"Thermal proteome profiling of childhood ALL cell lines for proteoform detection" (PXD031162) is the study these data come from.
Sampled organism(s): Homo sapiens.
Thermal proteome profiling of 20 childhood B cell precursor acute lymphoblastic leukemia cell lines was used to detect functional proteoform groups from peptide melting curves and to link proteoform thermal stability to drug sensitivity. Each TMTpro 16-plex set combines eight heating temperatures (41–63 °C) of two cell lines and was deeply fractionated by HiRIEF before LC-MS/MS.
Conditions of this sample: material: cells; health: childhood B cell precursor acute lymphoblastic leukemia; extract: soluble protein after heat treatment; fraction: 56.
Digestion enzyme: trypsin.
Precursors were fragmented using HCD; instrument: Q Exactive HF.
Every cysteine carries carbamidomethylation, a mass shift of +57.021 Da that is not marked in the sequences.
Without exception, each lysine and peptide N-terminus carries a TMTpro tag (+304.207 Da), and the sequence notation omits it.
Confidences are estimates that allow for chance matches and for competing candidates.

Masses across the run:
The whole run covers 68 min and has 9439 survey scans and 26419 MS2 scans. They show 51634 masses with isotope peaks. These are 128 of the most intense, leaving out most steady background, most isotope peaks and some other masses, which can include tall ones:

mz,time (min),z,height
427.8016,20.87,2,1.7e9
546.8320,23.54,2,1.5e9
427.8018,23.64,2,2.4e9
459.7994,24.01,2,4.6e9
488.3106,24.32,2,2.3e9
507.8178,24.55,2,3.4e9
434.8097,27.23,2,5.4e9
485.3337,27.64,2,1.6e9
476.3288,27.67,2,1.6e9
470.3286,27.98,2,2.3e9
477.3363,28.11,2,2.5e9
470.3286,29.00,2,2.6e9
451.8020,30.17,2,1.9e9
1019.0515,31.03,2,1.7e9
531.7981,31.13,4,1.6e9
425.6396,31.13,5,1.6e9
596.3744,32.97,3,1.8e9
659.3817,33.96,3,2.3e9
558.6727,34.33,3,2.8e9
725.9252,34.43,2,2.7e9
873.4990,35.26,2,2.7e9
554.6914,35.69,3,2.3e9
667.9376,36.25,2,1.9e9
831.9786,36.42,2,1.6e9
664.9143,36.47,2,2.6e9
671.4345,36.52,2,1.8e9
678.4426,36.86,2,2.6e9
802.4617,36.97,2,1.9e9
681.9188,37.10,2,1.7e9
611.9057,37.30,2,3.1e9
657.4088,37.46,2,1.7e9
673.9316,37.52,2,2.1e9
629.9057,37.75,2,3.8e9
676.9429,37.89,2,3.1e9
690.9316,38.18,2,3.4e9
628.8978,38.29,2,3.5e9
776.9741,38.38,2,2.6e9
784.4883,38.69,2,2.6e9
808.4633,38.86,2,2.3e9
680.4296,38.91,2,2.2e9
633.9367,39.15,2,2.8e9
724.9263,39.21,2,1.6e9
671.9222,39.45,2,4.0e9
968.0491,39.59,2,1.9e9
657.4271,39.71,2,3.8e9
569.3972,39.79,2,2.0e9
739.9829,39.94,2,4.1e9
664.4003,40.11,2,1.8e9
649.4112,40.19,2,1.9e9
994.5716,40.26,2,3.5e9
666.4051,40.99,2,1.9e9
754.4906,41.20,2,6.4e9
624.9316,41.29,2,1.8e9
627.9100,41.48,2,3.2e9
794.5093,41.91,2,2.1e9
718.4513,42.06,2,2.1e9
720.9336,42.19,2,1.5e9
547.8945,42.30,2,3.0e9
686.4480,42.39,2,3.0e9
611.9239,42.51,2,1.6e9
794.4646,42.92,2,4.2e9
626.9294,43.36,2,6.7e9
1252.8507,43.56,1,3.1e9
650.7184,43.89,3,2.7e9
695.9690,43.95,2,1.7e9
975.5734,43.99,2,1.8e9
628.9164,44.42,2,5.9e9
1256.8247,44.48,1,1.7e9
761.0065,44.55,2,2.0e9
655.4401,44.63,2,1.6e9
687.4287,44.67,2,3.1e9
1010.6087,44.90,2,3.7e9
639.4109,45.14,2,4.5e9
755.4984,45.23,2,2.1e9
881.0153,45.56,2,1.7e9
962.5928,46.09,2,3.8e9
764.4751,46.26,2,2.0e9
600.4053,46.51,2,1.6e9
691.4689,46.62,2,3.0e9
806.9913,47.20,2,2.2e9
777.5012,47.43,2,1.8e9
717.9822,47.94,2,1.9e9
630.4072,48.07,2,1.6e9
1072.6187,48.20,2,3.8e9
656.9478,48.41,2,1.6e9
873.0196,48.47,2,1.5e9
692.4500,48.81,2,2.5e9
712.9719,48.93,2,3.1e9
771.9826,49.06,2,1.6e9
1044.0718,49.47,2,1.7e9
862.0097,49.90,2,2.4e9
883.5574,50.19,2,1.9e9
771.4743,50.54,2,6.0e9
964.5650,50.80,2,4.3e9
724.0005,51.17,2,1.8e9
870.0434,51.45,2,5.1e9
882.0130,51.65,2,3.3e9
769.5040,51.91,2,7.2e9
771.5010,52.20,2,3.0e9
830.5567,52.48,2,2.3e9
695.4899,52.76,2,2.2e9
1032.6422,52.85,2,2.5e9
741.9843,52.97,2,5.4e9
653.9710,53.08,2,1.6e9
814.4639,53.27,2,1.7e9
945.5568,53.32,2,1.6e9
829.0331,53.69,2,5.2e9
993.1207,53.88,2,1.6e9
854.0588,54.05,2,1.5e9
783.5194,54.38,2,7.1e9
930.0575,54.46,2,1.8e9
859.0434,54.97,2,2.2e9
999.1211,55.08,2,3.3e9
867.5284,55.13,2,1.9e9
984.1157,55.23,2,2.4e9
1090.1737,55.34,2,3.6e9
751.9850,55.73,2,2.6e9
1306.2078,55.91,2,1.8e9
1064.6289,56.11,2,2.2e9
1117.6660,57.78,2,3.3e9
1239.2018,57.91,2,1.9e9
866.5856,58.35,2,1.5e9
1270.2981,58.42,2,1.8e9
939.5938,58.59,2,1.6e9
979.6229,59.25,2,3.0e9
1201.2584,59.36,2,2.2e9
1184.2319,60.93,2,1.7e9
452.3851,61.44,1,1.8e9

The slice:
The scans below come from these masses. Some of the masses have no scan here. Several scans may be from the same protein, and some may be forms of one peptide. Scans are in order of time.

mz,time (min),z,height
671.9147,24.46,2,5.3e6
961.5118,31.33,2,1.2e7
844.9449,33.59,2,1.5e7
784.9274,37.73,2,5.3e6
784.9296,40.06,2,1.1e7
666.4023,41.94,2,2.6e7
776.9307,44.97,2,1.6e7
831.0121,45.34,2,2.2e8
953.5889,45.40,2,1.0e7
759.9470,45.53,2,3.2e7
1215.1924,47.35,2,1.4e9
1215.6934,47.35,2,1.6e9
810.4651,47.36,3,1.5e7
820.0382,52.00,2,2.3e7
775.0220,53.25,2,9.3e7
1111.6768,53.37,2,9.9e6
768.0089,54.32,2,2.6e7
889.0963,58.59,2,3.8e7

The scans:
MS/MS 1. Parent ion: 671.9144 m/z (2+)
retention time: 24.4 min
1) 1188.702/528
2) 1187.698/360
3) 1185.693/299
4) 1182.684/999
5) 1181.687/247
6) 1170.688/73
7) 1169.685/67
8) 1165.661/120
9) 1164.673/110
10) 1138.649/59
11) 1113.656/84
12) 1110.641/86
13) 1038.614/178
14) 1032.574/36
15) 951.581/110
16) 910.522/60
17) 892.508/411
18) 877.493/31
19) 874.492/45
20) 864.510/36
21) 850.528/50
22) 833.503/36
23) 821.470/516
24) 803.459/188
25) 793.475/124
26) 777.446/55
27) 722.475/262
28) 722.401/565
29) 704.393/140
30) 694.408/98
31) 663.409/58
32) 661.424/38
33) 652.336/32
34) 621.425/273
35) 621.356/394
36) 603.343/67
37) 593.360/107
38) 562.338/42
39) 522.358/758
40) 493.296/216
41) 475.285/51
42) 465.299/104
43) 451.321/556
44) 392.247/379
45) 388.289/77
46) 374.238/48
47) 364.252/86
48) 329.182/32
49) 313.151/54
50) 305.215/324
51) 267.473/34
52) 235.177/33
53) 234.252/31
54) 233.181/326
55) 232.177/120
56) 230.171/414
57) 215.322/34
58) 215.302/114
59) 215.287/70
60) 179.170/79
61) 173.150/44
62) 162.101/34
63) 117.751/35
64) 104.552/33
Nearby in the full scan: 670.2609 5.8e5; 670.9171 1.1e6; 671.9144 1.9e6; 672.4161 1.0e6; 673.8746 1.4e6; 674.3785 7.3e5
Fragment assignments: y1 at 451.321, y2 at 522.358, y3 at 621.425, y4 at 722.475, y5 at 850.528, y6 at 951.581, b1 at 392.247, b2 at 493.296, b3 at 621.356, b4 at 722.401, b5 at 821.470, b6 at 892.508, y5-NH3 at 833.503, b2-H2O at 475.285, b3-H2O at 603.343, b4-H2O at 704.393, b5-H2O at 803.459, b6-H2O at 874.492, a1 at 364.252, a2 at 465.299, a3 at 593.360, a4 at 694.408, a5 at 793.475, a6 at 864.510, QTV internal at 329.182, tag ion at 305.215
Top hit: STQTVAK
Probability correct: 0.99
Close rivals: none

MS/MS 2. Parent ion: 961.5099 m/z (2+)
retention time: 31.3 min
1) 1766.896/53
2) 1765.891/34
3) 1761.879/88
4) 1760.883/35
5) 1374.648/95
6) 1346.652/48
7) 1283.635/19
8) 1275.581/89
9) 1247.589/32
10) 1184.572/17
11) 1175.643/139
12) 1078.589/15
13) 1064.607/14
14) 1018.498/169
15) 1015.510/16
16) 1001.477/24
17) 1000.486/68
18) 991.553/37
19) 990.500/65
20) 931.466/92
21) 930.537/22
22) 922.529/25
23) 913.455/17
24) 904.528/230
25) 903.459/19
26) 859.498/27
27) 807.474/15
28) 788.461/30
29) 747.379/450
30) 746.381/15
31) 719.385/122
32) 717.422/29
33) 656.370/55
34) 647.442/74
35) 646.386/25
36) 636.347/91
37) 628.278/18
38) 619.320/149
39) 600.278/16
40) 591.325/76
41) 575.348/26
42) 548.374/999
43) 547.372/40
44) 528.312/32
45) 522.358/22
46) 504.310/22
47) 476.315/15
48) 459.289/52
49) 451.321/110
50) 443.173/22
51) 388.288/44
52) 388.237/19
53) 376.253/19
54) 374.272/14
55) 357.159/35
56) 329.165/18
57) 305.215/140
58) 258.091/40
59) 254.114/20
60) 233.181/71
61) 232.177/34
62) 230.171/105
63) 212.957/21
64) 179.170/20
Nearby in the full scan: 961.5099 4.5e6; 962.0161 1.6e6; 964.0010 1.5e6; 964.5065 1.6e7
Fragment assignments: y1 at 451.321, y2 at 548.374, y3 at 647.442, y4 at 807.474, y5 at 904.528, y6 at 991.553, y7 at 1078.589, y8 at 1175.643, b2 at 459.289, b3 at 619.320, b4 at 747.379, b6 at 931.466, b7 at 1018.498, b9 at 1275.581, b10 at 1374.648, b6-H2O at 913.455, b7-H2O at 1000.486, b7-NH3 at 1001.477, a1 at 374.272, a3 at 591.325, a4 at 719.385, a7 at 990.500, a9 at 1247.589, a10 at 1346.652, PC internal at 258.091, PCV internal at 357.159, GCQP internal at 443.173, PSSPCV internal at 628.278, tag ion at 305.215
Top hit: PGCQPSSPCVPK
Probability correct: 0.99
Close rivals: none

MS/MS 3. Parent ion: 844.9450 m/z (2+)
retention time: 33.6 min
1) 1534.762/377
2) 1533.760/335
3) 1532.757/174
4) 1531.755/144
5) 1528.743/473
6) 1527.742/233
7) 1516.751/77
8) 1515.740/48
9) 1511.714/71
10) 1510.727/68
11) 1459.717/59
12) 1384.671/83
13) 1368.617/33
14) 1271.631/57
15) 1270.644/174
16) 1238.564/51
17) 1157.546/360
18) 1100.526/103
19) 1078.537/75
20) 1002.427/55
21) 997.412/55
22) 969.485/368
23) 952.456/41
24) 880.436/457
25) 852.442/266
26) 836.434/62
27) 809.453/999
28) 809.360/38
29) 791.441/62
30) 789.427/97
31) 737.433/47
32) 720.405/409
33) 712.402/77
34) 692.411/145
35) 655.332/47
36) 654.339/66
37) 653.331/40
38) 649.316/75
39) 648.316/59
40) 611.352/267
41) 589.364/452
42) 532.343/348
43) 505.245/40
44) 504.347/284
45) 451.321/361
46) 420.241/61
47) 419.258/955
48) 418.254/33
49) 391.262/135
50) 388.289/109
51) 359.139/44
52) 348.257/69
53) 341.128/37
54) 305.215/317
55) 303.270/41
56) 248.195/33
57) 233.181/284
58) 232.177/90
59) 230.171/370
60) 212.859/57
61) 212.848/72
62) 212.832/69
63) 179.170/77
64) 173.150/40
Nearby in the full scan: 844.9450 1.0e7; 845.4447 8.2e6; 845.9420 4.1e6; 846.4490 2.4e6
Fragment assignments: y1 at 451.321, y2 at 611.352, y3 at 712.402, y4 at 809.453, y5 at 969.485, y6 at 1100.526, y7 at 1157.546, b1 at 419.258, b2 at 532.343, b3 at 589.364, b4 at 720.405, b5 at 880.436, b7 at 1078.537, b8 at 1238.564, y4-H2O at 791.441, y5-NH3 at 952.456, a1 at 391.262, a2 at 504.347, a4 at 692.411, a5 at 852.442, prec-NH3^2 at 836.434, CPT-H2O internal at 341.128, CPT internal at 359.139, tag ion at 305.215
Top hit: NIGMCPTCK
Probability correct: 0.99
Close rivals: none

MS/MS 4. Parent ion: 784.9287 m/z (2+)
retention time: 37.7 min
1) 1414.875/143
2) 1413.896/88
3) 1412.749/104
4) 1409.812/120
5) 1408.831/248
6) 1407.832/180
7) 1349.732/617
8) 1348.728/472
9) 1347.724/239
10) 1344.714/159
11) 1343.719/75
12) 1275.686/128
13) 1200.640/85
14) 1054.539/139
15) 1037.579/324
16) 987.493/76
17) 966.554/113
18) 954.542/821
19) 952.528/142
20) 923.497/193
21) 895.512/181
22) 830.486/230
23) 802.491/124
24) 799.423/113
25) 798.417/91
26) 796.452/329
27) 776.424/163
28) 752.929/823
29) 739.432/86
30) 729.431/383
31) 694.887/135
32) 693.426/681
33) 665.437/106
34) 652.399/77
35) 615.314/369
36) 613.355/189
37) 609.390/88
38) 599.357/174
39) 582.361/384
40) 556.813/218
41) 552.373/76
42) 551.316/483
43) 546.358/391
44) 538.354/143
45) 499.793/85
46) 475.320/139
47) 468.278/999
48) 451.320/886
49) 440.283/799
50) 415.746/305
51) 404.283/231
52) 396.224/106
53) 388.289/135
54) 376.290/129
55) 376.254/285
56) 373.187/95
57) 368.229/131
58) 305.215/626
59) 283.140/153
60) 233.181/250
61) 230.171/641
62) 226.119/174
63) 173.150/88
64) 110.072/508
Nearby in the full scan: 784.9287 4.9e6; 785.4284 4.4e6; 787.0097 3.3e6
Fragment assignments: y1 at 451.320, y2 at 582.361, y3 at 729.431, y5 at 954.542, b1 at 468.278, b2 at 615.314, b5 at 987.493, y6-CH4SO at 1037.579, b2-CH4SO at 551.316, b4-CH4SO at 776.424, b5-CH4SO at 923.497, b6-CH4SO at 1054.539, a1 at 440.283, prec-CH4SO^2 at 752.929, PQF internal at 373.187, tag ion at 305.215
Top hit: YM[Oxidation]PQFMK
Probability correct: 0.99
Close rivals: none

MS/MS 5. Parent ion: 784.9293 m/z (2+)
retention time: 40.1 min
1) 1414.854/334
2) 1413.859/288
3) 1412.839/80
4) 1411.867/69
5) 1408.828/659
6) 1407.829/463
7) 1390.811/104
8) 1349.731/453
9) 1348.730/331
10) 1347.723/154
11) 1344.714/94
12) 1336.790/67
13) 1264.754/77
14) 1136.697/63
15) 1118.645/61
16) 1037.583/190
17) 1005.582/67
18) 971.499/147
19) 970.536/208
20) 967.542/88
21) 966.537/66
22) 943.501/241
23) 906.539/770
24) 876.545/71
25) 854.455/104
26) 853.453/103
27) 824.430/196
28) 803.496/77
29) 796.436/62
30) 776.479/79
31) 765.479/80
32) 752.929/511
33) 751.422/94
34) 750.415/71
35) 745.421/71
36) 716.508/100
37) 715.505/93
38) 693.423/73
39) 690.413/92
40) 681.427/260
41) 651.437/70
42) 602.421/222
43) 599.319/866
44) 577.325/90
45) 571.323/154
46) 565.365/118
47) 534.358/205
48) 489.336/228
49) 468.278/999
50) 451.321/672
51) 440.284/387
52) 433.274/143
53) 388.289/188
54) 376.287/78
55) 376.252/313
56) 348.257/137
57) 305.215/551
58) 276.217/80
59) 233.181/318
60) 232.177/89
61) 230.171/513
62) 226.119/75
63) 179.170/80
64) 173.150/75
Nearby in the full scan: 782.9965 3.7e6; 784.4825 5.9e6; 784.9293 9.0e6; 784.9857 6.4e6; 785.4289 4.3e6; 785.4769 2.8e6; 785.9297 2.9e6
Fragment assignments: y1 at 451.321, y3 at 745.421, y5 at 970.536, b1 at 468.278, b2 at 599.319, b4 at 824.430, b5 at 971.499, y2-CH4SO at 534.358, y3-CH4SO at 681.427, y5-CH4SO at 906.539, y6-CH4SO at 1037.583, a1 at 440.284, a2 at 571.323, a4 at 796.436, a5 at 943.501, prec-CH4SO^2 at 752.929, tag ion at 305.215
Top hit: YMPQFM[Oxidation]K
Probability correct: 0.95
Close rivals: none

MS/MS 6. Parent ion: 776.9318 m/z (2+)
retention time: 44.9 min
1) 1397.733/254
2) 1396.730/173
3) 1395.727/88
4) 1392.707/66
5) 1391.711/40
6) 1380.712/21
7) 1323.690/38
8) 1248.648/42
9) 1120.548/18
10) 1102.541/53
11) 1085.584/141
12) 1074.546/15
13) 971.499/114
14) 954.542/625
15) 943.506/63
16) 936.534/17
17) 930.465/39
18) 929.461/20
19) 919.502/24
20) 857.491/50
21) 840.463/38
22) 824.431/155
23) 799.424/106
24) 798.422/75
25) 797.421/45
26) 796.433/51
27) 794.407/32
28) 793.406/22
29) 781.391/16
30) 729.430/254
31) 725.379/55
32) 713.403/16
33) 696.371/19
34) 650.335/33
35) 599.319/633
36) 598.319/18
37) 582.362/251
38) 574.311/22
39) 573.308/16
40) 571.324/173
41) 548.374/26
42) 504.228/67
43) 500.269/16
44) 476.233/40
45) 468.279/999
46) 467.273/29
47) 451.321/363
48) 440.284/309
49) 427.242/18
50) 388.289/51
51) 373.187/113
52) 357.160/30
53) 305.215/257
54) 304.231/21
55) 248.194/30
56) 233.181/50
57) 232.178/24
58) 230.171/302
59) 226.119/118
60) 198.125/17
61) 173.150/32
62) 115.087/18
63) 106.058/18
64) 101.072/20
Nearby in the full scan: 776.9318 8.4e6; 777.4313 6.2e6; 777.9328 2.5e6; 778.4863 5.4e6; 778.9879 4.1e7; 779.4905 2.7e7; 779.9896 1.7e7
Compared with scan 4, the neutral mass is about 15.99 Da lighter. Shared peaks include that scan's b1, y1, y2, y3 and y5. Moved by the same mass: scan 4's b2 to 599.319, b5 to 971.499.
Fragment assignments: y1 at 451.321, y2 at 582.362, y3 at 729.430, y4 at 857.491, y5 at 954.542, y6 at 1085.584, b1 at 468.279, b2 at 599.319, b3 at 696.371, b4 at 824.431, b5 at 971.499, b6 at 1102.541, y4-NH3 at 840.463, a1 at 440.284, a2 at 571.324, a4 at 796.433, a5 at 943.506, a6 at 1074.546, PQ-CO internal at 198.125, PQ internal at 226.119, MPQ internal at 357.160, PQF internal at 373.187, MPQF internal at 504.228, Imm-Q at 101.072, tag ion at 305.215
Top hit: YMPQFMK
Probability correct: 0.99
Close rivals: none

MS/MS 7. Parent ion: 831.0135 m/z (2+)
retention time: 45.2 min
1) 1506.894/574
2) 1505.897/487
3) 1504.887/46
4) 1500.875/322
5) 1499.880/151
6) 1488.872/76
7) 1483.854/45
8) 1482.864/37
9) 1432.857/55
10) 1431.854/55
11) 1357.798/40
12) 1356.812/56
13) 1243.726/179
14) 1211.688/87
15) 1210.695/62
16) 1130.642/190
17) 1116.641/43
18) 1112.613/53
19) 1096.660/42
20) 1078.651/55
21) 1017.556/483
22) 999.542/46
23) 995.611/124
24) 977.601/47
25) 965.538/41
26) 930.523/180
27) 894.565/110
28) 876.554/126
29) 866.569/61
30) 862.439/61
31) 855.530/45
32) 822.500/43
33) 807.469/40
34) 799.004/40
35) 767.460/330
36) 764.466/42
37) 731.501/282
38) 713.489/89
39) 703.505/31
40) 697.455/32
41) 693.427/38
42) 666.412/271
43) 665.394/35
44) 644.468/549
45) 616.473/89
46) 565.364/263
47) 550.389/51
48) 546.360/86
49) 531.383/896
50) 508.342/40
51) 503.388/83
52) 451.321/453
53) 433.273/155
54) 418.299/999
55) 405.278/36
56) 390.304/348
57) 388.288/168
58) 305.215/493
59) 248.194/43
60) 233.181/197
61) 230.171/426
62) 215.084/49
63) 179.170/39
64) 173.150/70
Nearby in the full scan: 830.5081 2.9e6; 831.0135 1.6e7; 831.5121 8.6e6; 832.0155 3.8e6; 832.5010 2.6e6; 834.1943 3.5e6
Fragment assignments: y1 at 451.321, y2 at 565.364, y3 at 666.412, y4 at 767.460, y5 at 930.523, y6 at 1017.556, y7 at 1130.642, y8 at 1243.726, b1 at 418.299, b2 at 531.383, b3 at 644.468, b4 at 731.501, b5 at 894.565, b6 at 995.611, b7 at 1096.660, b8 at 1210.695, y6-H2O at 999.542, b4-H2O at 713.489, b5-H2O at 876.554, b6-H2O at 977.601, b7-H2O at 1078.651, a1 at 390.304, a2 at 503.388, a3 at 616.473, a4 at 703.505, a5 at 866.569, prec-NH3^2 at 822.500, tag ion at 305.215, b8 M+1 at 1211.688
Top hit: LLISYTTNK
Probability correct: 0.99
Close rivals: none

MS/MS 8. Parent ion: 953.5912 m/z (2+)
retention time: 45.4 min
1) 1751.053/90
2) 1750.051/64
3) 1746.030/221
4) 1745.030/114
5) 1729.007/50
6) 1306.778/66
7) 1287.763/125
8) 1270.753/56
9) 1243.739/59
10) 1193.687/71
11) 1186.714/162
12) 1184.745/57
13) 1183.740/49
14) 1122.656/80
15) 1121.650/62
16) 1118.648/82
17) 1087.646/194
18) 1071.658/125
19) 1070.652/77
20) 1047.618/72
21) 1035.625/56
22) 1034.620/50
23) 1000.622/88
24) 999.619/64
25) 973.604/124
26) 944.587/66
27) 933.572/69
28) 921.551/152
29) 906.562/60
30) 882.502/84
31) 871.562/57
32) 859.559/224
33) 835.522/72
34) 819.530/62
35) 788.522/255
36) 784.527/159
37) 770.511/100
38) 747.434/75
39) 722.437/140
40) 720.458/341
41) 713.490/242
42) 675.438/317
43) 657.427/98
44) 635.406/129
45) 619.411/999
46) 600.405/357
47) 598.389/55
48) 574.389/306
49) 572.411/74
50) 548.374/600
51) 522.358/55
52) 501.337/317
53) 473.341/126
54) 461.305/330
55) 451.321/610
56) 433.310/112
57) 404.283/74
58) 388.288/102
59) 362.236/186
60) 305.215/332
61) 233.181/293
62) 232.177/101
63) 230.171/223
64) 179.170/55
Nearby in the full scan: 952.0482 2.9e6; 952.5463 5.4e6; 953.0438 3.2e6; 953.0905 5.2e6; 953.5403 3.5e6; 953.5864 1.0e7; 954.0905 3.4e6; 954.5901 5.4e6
Fragment assignments: y1 at 451.321, y2 at 522.358, y3 at 619.411, y4 at 720.458, y5 at 819.530, y6 at 933.572, y7 at 1047.618, y8 at 1118.648, b1 at 362.236, b2 at 461.305, b3 at 574.389, b4 at 675.438, b5 at 788.522, b6 at 859.559, b7 at 973.604, b8 at 1087.646, b9 at 1186.714, b10 at 1287.763, b4-H2O at 657.427, b5-H2O at 770.511, a2 at 433.310, prec-H2O^2 at 944.587, tag ion at 305.215
Top hit: GVLTLANNVTPAK
Probability correct: 0.99
Close rivals: none

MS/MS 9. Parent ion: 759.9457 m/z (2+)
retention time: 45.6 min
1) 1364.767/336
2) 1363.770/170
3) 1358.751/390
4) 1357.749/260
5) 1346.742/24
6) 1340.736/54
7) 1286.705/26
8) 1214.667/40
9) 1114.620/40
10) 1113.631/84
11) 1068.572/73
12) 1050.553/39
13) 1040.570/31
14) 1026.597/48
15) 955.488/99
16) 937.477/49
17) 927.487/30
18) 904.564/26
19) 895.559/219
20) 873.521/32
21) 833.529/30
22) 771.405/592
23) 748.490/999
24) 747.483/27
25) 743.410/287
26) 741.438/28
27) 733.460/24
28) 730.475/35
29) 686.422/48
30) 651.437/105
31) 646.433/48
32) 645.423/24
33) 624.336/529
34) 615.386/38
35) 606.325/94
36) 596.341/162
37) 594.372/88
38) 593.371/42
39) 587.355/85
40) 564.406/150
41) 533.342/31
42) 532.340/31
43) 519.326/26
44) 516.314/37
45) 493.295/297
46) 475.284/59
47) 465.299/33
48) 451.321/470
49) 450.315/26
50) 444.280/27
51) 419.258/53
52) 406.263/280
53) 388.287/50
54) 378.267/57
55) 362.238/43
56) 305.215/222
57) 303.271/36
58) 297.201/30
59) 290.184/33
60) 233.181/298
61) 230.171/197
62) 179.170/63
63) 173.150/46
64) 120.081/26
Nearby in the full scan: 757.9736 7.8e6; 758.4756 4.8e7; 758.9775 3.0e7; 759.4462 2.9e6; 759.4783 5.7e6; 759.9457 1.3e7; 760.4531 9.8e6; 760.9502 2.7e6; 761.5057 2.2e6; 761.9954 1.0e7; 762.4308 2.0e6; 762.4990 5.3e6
Fragment assignments: y1 at 451.321, y2 at 564.406, y3 at 651.437, y4 at 748.490, y5 at 895.559, y6 at 1026.597, y7 at 1113.631, b1 at 406.263, b2 at 493.295, b3 at 624.336, b4 at 771.405, b6 at 955.488, b7 at 1068.572, y4-H2O at 730.475, b2-H2O at 475.284, b3-H2O at 606.325, b6-H2O at 937.477, b7-H2O at 1050.553, a1 at 378.267, a2 at 465.299, a3 at 596.341, a4 at 743.410, Imm-F at 120.081, tag ion at 305.215
Top hit: TSMFPSLK
Probability correct: 0.99
Close rivals: none

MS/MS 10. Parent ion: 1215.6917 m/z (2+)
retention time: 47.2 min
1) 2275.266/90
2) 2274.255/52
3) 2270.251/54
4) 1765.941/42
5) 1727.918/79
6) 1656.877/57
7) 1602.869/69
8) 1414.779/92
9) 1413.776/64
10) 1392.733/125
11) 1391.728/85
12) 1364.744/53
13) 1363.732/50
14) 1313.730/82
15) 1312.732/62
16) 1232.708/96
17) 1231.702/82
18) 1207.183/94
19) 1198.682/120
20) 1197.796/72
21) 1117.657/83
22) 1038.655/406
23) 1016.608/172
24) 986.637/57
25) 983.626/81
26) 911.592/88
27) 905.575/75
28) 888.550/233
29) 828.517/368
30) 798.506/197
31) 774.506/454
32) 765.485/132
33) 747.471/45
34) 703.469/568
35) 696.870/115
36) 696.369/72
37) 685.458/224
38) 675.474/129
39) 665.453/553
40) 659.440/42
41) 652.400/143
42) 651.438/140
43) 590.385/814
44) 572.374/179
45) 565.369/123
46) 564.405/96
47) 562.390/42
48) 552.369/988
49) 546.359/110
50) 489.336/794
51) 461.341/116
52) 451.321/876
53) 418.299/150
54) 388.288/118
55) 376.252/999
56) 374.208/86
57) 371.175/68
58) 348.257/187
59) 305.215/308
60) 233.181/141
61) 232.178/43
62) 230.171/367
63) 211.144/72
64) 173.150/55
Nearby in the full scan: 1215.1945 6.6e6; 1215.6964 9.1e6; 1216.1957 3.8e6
Fragment assignments: y1 at 451.321, y2 at 552.369, y3 at 665.453, y4 at 828.517, y6 at 1038.655, y7 at 1198.682, y8 at 1312.732, y9 at 1413.776, b1 at 376.252, b2 at 489.336, b3 at 590.385, b4 at 703.469, b5 at 774.506, b6 at 888.550, b7 at 1016.608, b8 at 1117.657, b9 at 1231.702, b10 at 1391.728, b3-H2O at 572.374, b4-H2O at 685.458, a1 at 348.257, a2 at 461.341, a3 at 562.390, a4 at 675.474, a10 at 1363.732, PL internal at 211.144, CPL internal at 371.175, PLY internal at 374.208, tag ion at 305.215, b9 M+1 at 1232.708, y8 M+1 at 1313.730, a10 M+1 at 1364.744, b10 M+1 at 1392.733, y9 M+1 at 1414.779
Top hit: AITIANQTNCPLYITK at M+1
Probability correct: 0.90
Close rivals: none

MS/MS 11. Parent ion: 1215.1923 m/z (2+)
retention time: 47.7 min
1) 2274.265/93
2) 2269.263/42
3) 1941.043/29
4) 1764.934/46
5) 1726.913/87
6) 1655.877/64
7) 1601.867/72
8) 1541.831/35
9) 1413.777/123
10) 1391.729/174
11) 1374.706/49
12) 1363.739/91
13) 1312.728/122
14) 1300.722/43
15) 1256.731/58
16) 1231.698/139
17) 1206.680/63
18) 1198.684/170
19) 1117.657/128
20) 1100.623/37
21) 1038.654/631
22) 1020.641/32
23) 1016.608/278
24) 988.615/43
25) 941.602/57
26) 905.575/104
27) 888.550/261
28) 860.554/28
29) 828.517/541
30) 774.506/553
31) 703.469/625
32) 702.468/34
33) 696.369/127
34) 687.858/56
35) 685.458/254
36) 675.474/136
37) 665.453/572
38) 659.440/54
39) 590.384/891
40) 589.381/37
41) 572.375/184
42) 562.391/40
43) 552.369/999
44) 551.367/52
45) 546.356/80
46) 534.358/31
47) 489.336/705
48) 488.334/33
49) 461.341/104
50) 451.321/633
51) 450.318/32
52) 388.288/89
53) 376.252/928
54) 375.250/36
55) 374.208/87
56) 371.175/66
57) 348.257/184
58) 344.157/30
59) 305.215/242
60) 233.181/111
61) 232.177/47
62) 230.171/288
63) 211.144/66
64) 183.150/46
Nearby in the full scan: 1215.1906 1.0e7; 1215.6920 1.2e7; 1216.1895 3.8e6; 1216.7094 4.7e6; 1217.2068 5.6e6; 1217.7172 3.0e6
Fragment assignments: y1 at 451.321, y2 at 552.369, y3 at 665.453, y4 at 828.517, y5 at 941.602, y6 at 1038.654, y7 at 1198.684, y8 at 1312.728, y9 at 1413.777, y10 at 1541.831, y11 at 1655.877, y12 at 1726.913, y14 at 1941.043, b1 at 376.252, b2 at 489.336, b3 at 590.384, b4 at 703.469, b5 at 774.506, b6 at 888.550, b7 at 1016.608, b8 at 1117.657, b9 at 1231.698, b10 at 1391.729, b12 at 1601.867, b13 at 1764.934, y2-H2O at 534.358, y6-H2O at 1020.641, b3-H2O at 572.375, b4-H2O at 685.458, b8-NH3 at 1100.623, b10-NH3 at 1374.706, a1 at 348.257, a2 at 461.341, a3 at 562.391, a4 at 675.474, a6 at 860.554, a7 at 988.615, a10 at 1363.739, prec-NH3^2 at 1206.680, PL-CO internal at 183.150, PL internal at 211.144, NQT internal at 344.157, CPL internal at 371.175, PLY internal at 374.208, tag ion at 305.215
Top hit: AITIANQTNCPLYITK
Probability correct: 0.99
Close rivals: none

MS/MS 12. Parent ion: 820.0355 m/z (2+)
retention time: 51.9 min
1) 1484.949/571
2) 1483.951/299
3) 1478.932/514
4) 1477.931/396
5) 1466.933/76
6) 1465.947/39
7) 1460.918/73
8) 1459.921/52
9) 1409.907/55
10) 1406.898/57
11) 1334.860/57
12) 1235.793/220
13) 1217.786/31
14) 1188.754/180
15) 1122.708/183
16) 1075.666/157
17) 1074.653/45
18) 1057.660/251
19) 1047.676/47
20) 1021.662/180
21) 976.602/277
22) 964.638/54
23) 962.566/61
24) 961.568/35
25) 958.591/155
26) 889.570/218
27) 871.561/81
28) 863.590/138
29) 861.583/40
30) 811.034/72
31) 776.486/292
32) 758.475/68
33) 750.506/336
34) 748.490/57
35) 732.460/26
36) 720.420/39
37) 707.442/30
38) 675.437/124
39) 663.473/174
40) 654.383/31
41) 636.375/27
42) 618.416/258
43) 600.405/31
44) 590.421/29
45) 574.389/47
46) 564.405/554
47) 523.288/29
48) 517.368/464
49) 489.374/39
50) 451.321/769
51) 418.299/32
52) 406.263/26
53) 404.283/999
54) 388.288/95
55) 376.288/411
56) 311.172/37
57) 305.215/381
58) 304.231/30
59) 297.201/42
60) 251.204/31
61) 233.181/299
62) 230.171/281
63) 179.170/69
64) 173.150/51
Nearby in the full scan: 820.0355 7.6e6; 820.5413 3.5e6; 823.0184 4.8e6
Fragment assignments: y1 at 451.321, y2 at 564.405, y3 at 663.473, y4 at 750.506, y5 at 863.590, y6 at 964.638, y7 at 1021.662, y8 at 1122.708, y9 at 1235.793, b1 at 404.283, b2 at 517.368, b3 at 618.416, b4 at 675.437, b5 at 776.486, b6 at 889.570, b7 at 976.602, b8 at 1075.666, b9 at 1188.754, y9-H2O at 1217.786, b3-H2O at 600.405, b5-H2O at 758.475, b6-H2O at 871.561, b7-H2O at 958.591, b8-H2O at 1057.660, a1 at 376.288, a2 at 489.374, a3 at 590.421, a5 at 748.490, a8 at 1047.676, prec-H2O^2 at 811.034, tag ion at 305.215
Top hit: VLTGTLSVLK
Probability correct: 0.99
Close rivals: none

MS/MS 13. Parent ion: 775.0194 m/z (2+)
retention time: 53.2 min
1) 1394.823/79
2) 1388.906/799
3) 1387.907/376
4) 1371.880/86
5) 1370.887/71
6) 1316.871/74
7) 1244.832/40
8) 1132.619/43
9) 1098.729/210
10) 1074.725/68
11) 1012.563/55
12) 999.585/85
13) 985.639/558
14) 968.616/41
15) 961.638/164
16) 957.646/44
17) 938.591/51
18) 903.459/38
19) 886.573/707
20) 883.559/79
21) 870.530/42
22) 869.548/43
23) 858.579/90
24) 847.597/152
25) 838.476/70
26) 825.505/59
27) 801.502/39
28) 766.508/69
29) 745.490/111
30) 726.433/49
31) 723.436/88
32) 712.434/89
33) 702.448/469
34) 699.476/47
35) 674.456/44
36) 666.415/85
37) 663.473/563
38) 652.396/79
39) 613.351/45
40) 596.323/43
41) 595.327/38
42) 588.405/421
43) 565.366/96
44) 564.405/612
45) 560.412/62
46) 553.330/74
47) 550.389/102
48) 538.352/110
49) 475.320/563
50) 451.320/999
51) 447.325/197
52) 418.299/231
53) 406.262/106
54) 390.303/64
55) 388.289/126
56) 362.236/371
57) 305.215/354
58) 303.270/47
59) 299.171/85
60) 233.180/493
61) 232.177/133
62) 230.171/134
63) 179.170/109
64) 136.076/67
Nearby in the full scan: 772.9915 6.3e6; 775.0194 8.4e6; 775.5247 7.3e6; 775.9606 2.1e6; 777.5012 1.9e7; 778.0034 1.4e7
Fragment assignments: y1 at 451.320, y2 at 564.405, y3 at 663.473, y5 at 847.597, y6 at 961.638, y7 at 1074.725, b1 at 362.236, b2 at 475.320, b3 at 588.405, b4 at 702.448, b6 at 886.573, b7 at 985.639, b8 at 1098.729, b6-NH3 at 869.548, b7-NH3 at 968.616, a2 at 447.325, a3 at 560.412, a4 at 674.456, a6 at 858.579, a7 at 957.646, prec-NH3^2 at 766.508, LNA internal at 299.171, tag ion at 305.215
Top hit: GLLNAIVIK
Probability correct: 0.99
Close rivals: none
Likely also present: TFLGYLVK, 2+, precursor 774.99. Ions: y2 at 550.389, b2 at 553.330, b3 at 666.415, b4 at 723.436, y5 at 883.559, b6 at 999.585

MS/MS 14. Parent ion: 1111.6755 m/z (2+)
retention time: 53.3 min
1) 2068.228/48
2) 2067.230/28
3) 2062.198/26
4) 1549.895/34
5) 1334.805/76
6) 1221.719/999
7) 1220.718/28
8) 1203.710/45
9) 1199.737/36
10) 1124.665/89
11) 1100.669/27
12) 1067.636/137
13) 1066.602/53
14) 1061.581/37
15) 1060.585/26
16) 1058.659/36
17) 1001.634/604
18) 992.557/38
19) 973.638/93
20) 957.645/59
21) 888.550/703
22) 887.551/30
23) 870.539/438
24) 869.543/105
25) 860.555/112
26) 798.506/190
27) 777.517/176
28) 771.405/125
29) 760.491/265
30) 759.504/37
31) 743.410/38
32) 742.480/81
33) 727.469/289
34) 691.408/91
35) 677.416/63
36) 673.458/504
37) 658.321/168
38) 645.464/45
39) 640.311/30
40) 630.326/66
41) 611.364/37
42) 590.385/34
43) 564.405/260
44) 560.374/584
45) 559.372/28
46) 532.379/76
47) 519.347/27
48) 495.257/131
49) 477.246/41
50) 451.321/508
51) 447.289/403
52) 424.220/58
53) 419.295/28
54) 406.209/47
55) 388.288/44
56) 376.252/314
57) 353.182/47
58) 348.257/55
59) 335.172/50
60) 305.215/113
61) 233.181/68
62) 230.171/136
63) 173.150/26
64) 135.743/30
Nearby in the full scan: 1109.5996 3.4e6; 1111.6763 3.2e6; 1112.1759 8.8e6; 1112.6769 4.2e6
Fragment assignments: y1 at 451.321, y2 at 564.405, y3 at 727.469, y4 at 798.506, y5 at 869.543, y7 at 1067.636, y8 at 1124.665, y9 at 1221.719, y9^2 at 611.364, y10 at 1334.805, y12 at 1549.895, b1 at 376.252, b2 at 447.289, b3 at 560.374, b4 at 673.458, b5 at 760.491, b6 at 888.550, b7 at 1001.634, y9-H2O at 1203.710, b5-H2O at 742.480, b6-H2O at 870.539, a1 at 348.257, a2 at 419.295, a3 at 532.379, a4 at 645.464, a6 at 860.555, a7 at 973.638, PGPT internal at 353.182, PGPTA internal at 424.220, PGPTAA internal at 495.257, tag ion at 305.215
Top hit: AALLSQIPGPTAAYIK
Probability correct: 0.99
Close rivals: none

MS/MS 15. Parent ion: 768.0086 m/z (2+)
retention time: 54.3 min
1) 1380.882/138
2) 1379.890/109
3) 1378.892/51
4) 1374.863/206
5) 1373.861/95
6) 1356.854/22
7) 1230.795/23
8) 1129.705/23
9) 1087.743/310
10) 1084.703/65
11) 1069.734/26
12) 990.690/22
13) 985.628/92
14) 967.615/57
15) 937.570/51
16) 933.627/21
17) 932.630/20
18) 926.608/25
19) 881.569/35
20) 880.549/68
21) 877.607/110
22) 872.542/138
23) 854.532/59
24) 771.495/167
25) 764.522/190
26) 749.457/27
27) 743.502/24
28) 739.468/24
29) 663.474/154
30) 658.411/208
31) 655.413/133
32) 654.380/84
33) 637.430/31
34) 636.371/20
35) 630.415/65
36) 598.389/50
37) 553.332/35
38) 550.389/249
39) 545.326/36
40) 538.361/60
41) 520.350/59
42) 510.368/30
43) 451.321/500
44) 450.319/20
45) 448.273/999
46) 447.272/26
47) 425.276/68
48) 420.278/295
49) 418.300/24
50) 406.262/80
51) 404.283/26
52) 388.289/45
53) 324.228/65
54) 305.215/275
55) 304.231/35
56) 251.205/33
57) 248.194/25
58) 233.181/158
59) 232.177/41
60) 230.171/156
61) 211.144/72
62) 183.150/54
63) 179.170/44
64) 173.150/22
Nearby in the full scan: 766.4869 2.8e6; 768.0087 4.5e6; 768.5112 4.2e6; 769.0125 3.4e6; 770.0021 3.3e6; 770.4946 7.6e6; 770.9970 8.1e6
Fragment assignments: y1 at 451.321, y2 at 550.389, y3 at 663.474, y4 at 764.522, y5 at 877.607, y6 at 990.690, y7 at 1087.743, b1 at 448.273, b2 at 545.326, b3 at 658.411, b4 at 771.495, b5 at 872.542, b6 at 985.628, b7 at 1084.703, y7-H2O at 1069.734, b5-H2O at 854.532, b6-H2O at 967.615, a1 at 420.278, a3 at 630.415, a4 at 743.502, PL-CO internal at 183.150, PL internal at 211.144, PLL internal at 324.228, PLLT internal at 425.276, PLLTL internal at 538.361, PLLTLV internal at 637.430, tag ion at 305.215
Top hit: E[Methyl]PLLTLVK
Probability correct: 0.90
Close rivals: none

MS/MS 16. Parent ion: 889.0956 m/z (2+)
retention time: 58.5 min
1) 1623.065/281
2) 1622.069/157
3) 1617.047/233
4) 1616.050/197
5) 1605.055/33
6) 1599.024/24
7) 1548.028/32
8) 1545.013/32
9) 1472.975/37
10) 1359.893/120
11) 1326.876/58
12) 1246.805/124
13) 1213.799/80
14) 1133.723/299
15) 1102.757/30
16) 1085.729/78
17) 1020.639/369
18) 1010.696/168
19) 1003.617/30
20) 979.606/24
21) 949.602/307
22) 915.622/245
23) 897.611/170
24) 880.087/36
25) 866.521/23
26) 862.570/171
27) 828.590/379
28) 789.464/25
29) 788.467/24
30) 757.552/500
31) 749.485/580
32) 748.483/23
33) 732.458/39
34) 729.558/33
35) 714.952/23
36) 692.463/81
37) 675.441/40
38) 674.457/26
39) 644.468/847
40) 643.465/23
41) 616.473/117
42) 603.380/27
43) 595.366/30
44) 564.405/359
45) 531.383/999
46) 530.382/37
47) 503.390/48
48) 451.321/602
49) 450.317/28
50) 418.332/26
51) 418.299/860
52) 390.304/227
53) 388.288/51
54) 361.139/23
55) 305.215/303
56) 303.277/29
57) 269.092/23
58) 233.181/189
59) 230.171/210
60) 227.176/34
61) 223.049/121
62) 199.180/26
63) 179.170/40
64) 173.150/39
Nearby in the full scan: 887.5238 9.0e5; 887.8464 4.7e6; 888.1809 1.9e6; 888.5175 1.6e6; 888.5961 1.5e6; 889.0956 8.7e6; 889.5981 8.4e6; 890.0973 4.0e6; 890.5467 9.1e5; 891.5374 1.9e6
Fragment assignments: y1 at 451.321, y2 at 564.405, y3 at 692.463, y4 at 749.485, y5 at 862.570, y6 at 949.602, y7 at 1020.639, y8 at 1133.723, y9 at 1246.805, y10 at 1359.893, b1 at 418.299, b2 at 531.383, b3 at 644.468, b4 at 757.552, b5 at 828.590, b6 at 915.622, b8 at 1085.729, b10 at 1326.876, y3-H2O at 674.457, y3-NH3 at 675.441, y4-NH3 at 732.458, y7-NH3 at 1003.617, b6-H2O at 897.611, b7-H2O at 1010.696, a1 at 390.304, a2 at 503.390, a3 at 616.473, a4 at 729.558, prec-H2O^2 at 880.087, LI-CO internal at 199.180, LI internal at 227.176, tag ion at 305.215
Top hit: LLIIASIGQLK
Probability correct: 0.99
Close rivals: none

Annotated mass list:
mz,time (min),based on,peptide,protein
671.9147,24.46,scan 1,STQTVAK,MAP4
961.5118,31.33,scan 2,PGCQPSSPCVPK,TRAFD1
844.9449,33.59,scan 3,NIGMCPTCK,TRAFD1
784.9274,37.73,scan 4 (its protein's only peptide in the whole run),YM[Oxidation]PQFMK,REXO2 (rests on one peptide)
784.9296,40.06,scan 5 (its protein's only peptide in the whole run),YMPQFM[Oxidation]K,REXO2 (rests on one peptide)
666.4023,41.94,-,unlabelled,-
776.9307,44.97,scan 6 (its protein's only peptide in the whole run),YMPQFMK,REXO2 (rests on one peptide)
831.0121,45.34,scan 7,LLISYTTNK,CDC42
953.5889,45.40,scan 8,GVLTLANNVTPAK,MAP4
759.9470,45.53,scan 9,TSMFPSLK,TBCE
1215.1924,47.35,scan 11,AITIANQTNCPLYITK,DPYSL2
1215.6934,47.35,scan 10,AITIANQTNCPLYITK at M+1,DPYSL2
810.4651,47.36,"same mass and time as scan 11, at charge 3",AITIANQTNCPLYITK,DPYSL2
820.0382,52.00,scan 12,VLTGTLSVLK,TBCE
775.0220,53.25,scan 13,GLLNAIVIK,OAT
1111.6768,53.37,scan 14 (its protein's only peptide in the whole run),AALLSQIPGPTAAYIK,PPFIBP2 (rests on one peptide)
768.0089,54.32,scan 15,E[Methyl]PLLTLVK,PSMD2
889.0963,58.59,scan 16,LLIIASIGQLK,TBCE

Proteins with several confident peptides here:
- Scans 1 and 8: 2 peptides of Microtubule-associated protein 4 (MAP4, P27816). These scans cover residues 562-574 and 803-809 of its 1152 residues.
- Scans 2 and 3: 2 peptides of TRAF-type zinc finger domain-containing protein 1 (TRAFD1, O14545). These scans cover residues 35-43 and 474-485 of its 582 residues.
- Scans 9, 12 and 16: 3 peptides of Tubulin-specific chaperone E (TBCE, Q15813). These scans cover residues 198-207, 303-310 and 356-366 of its 527 residues.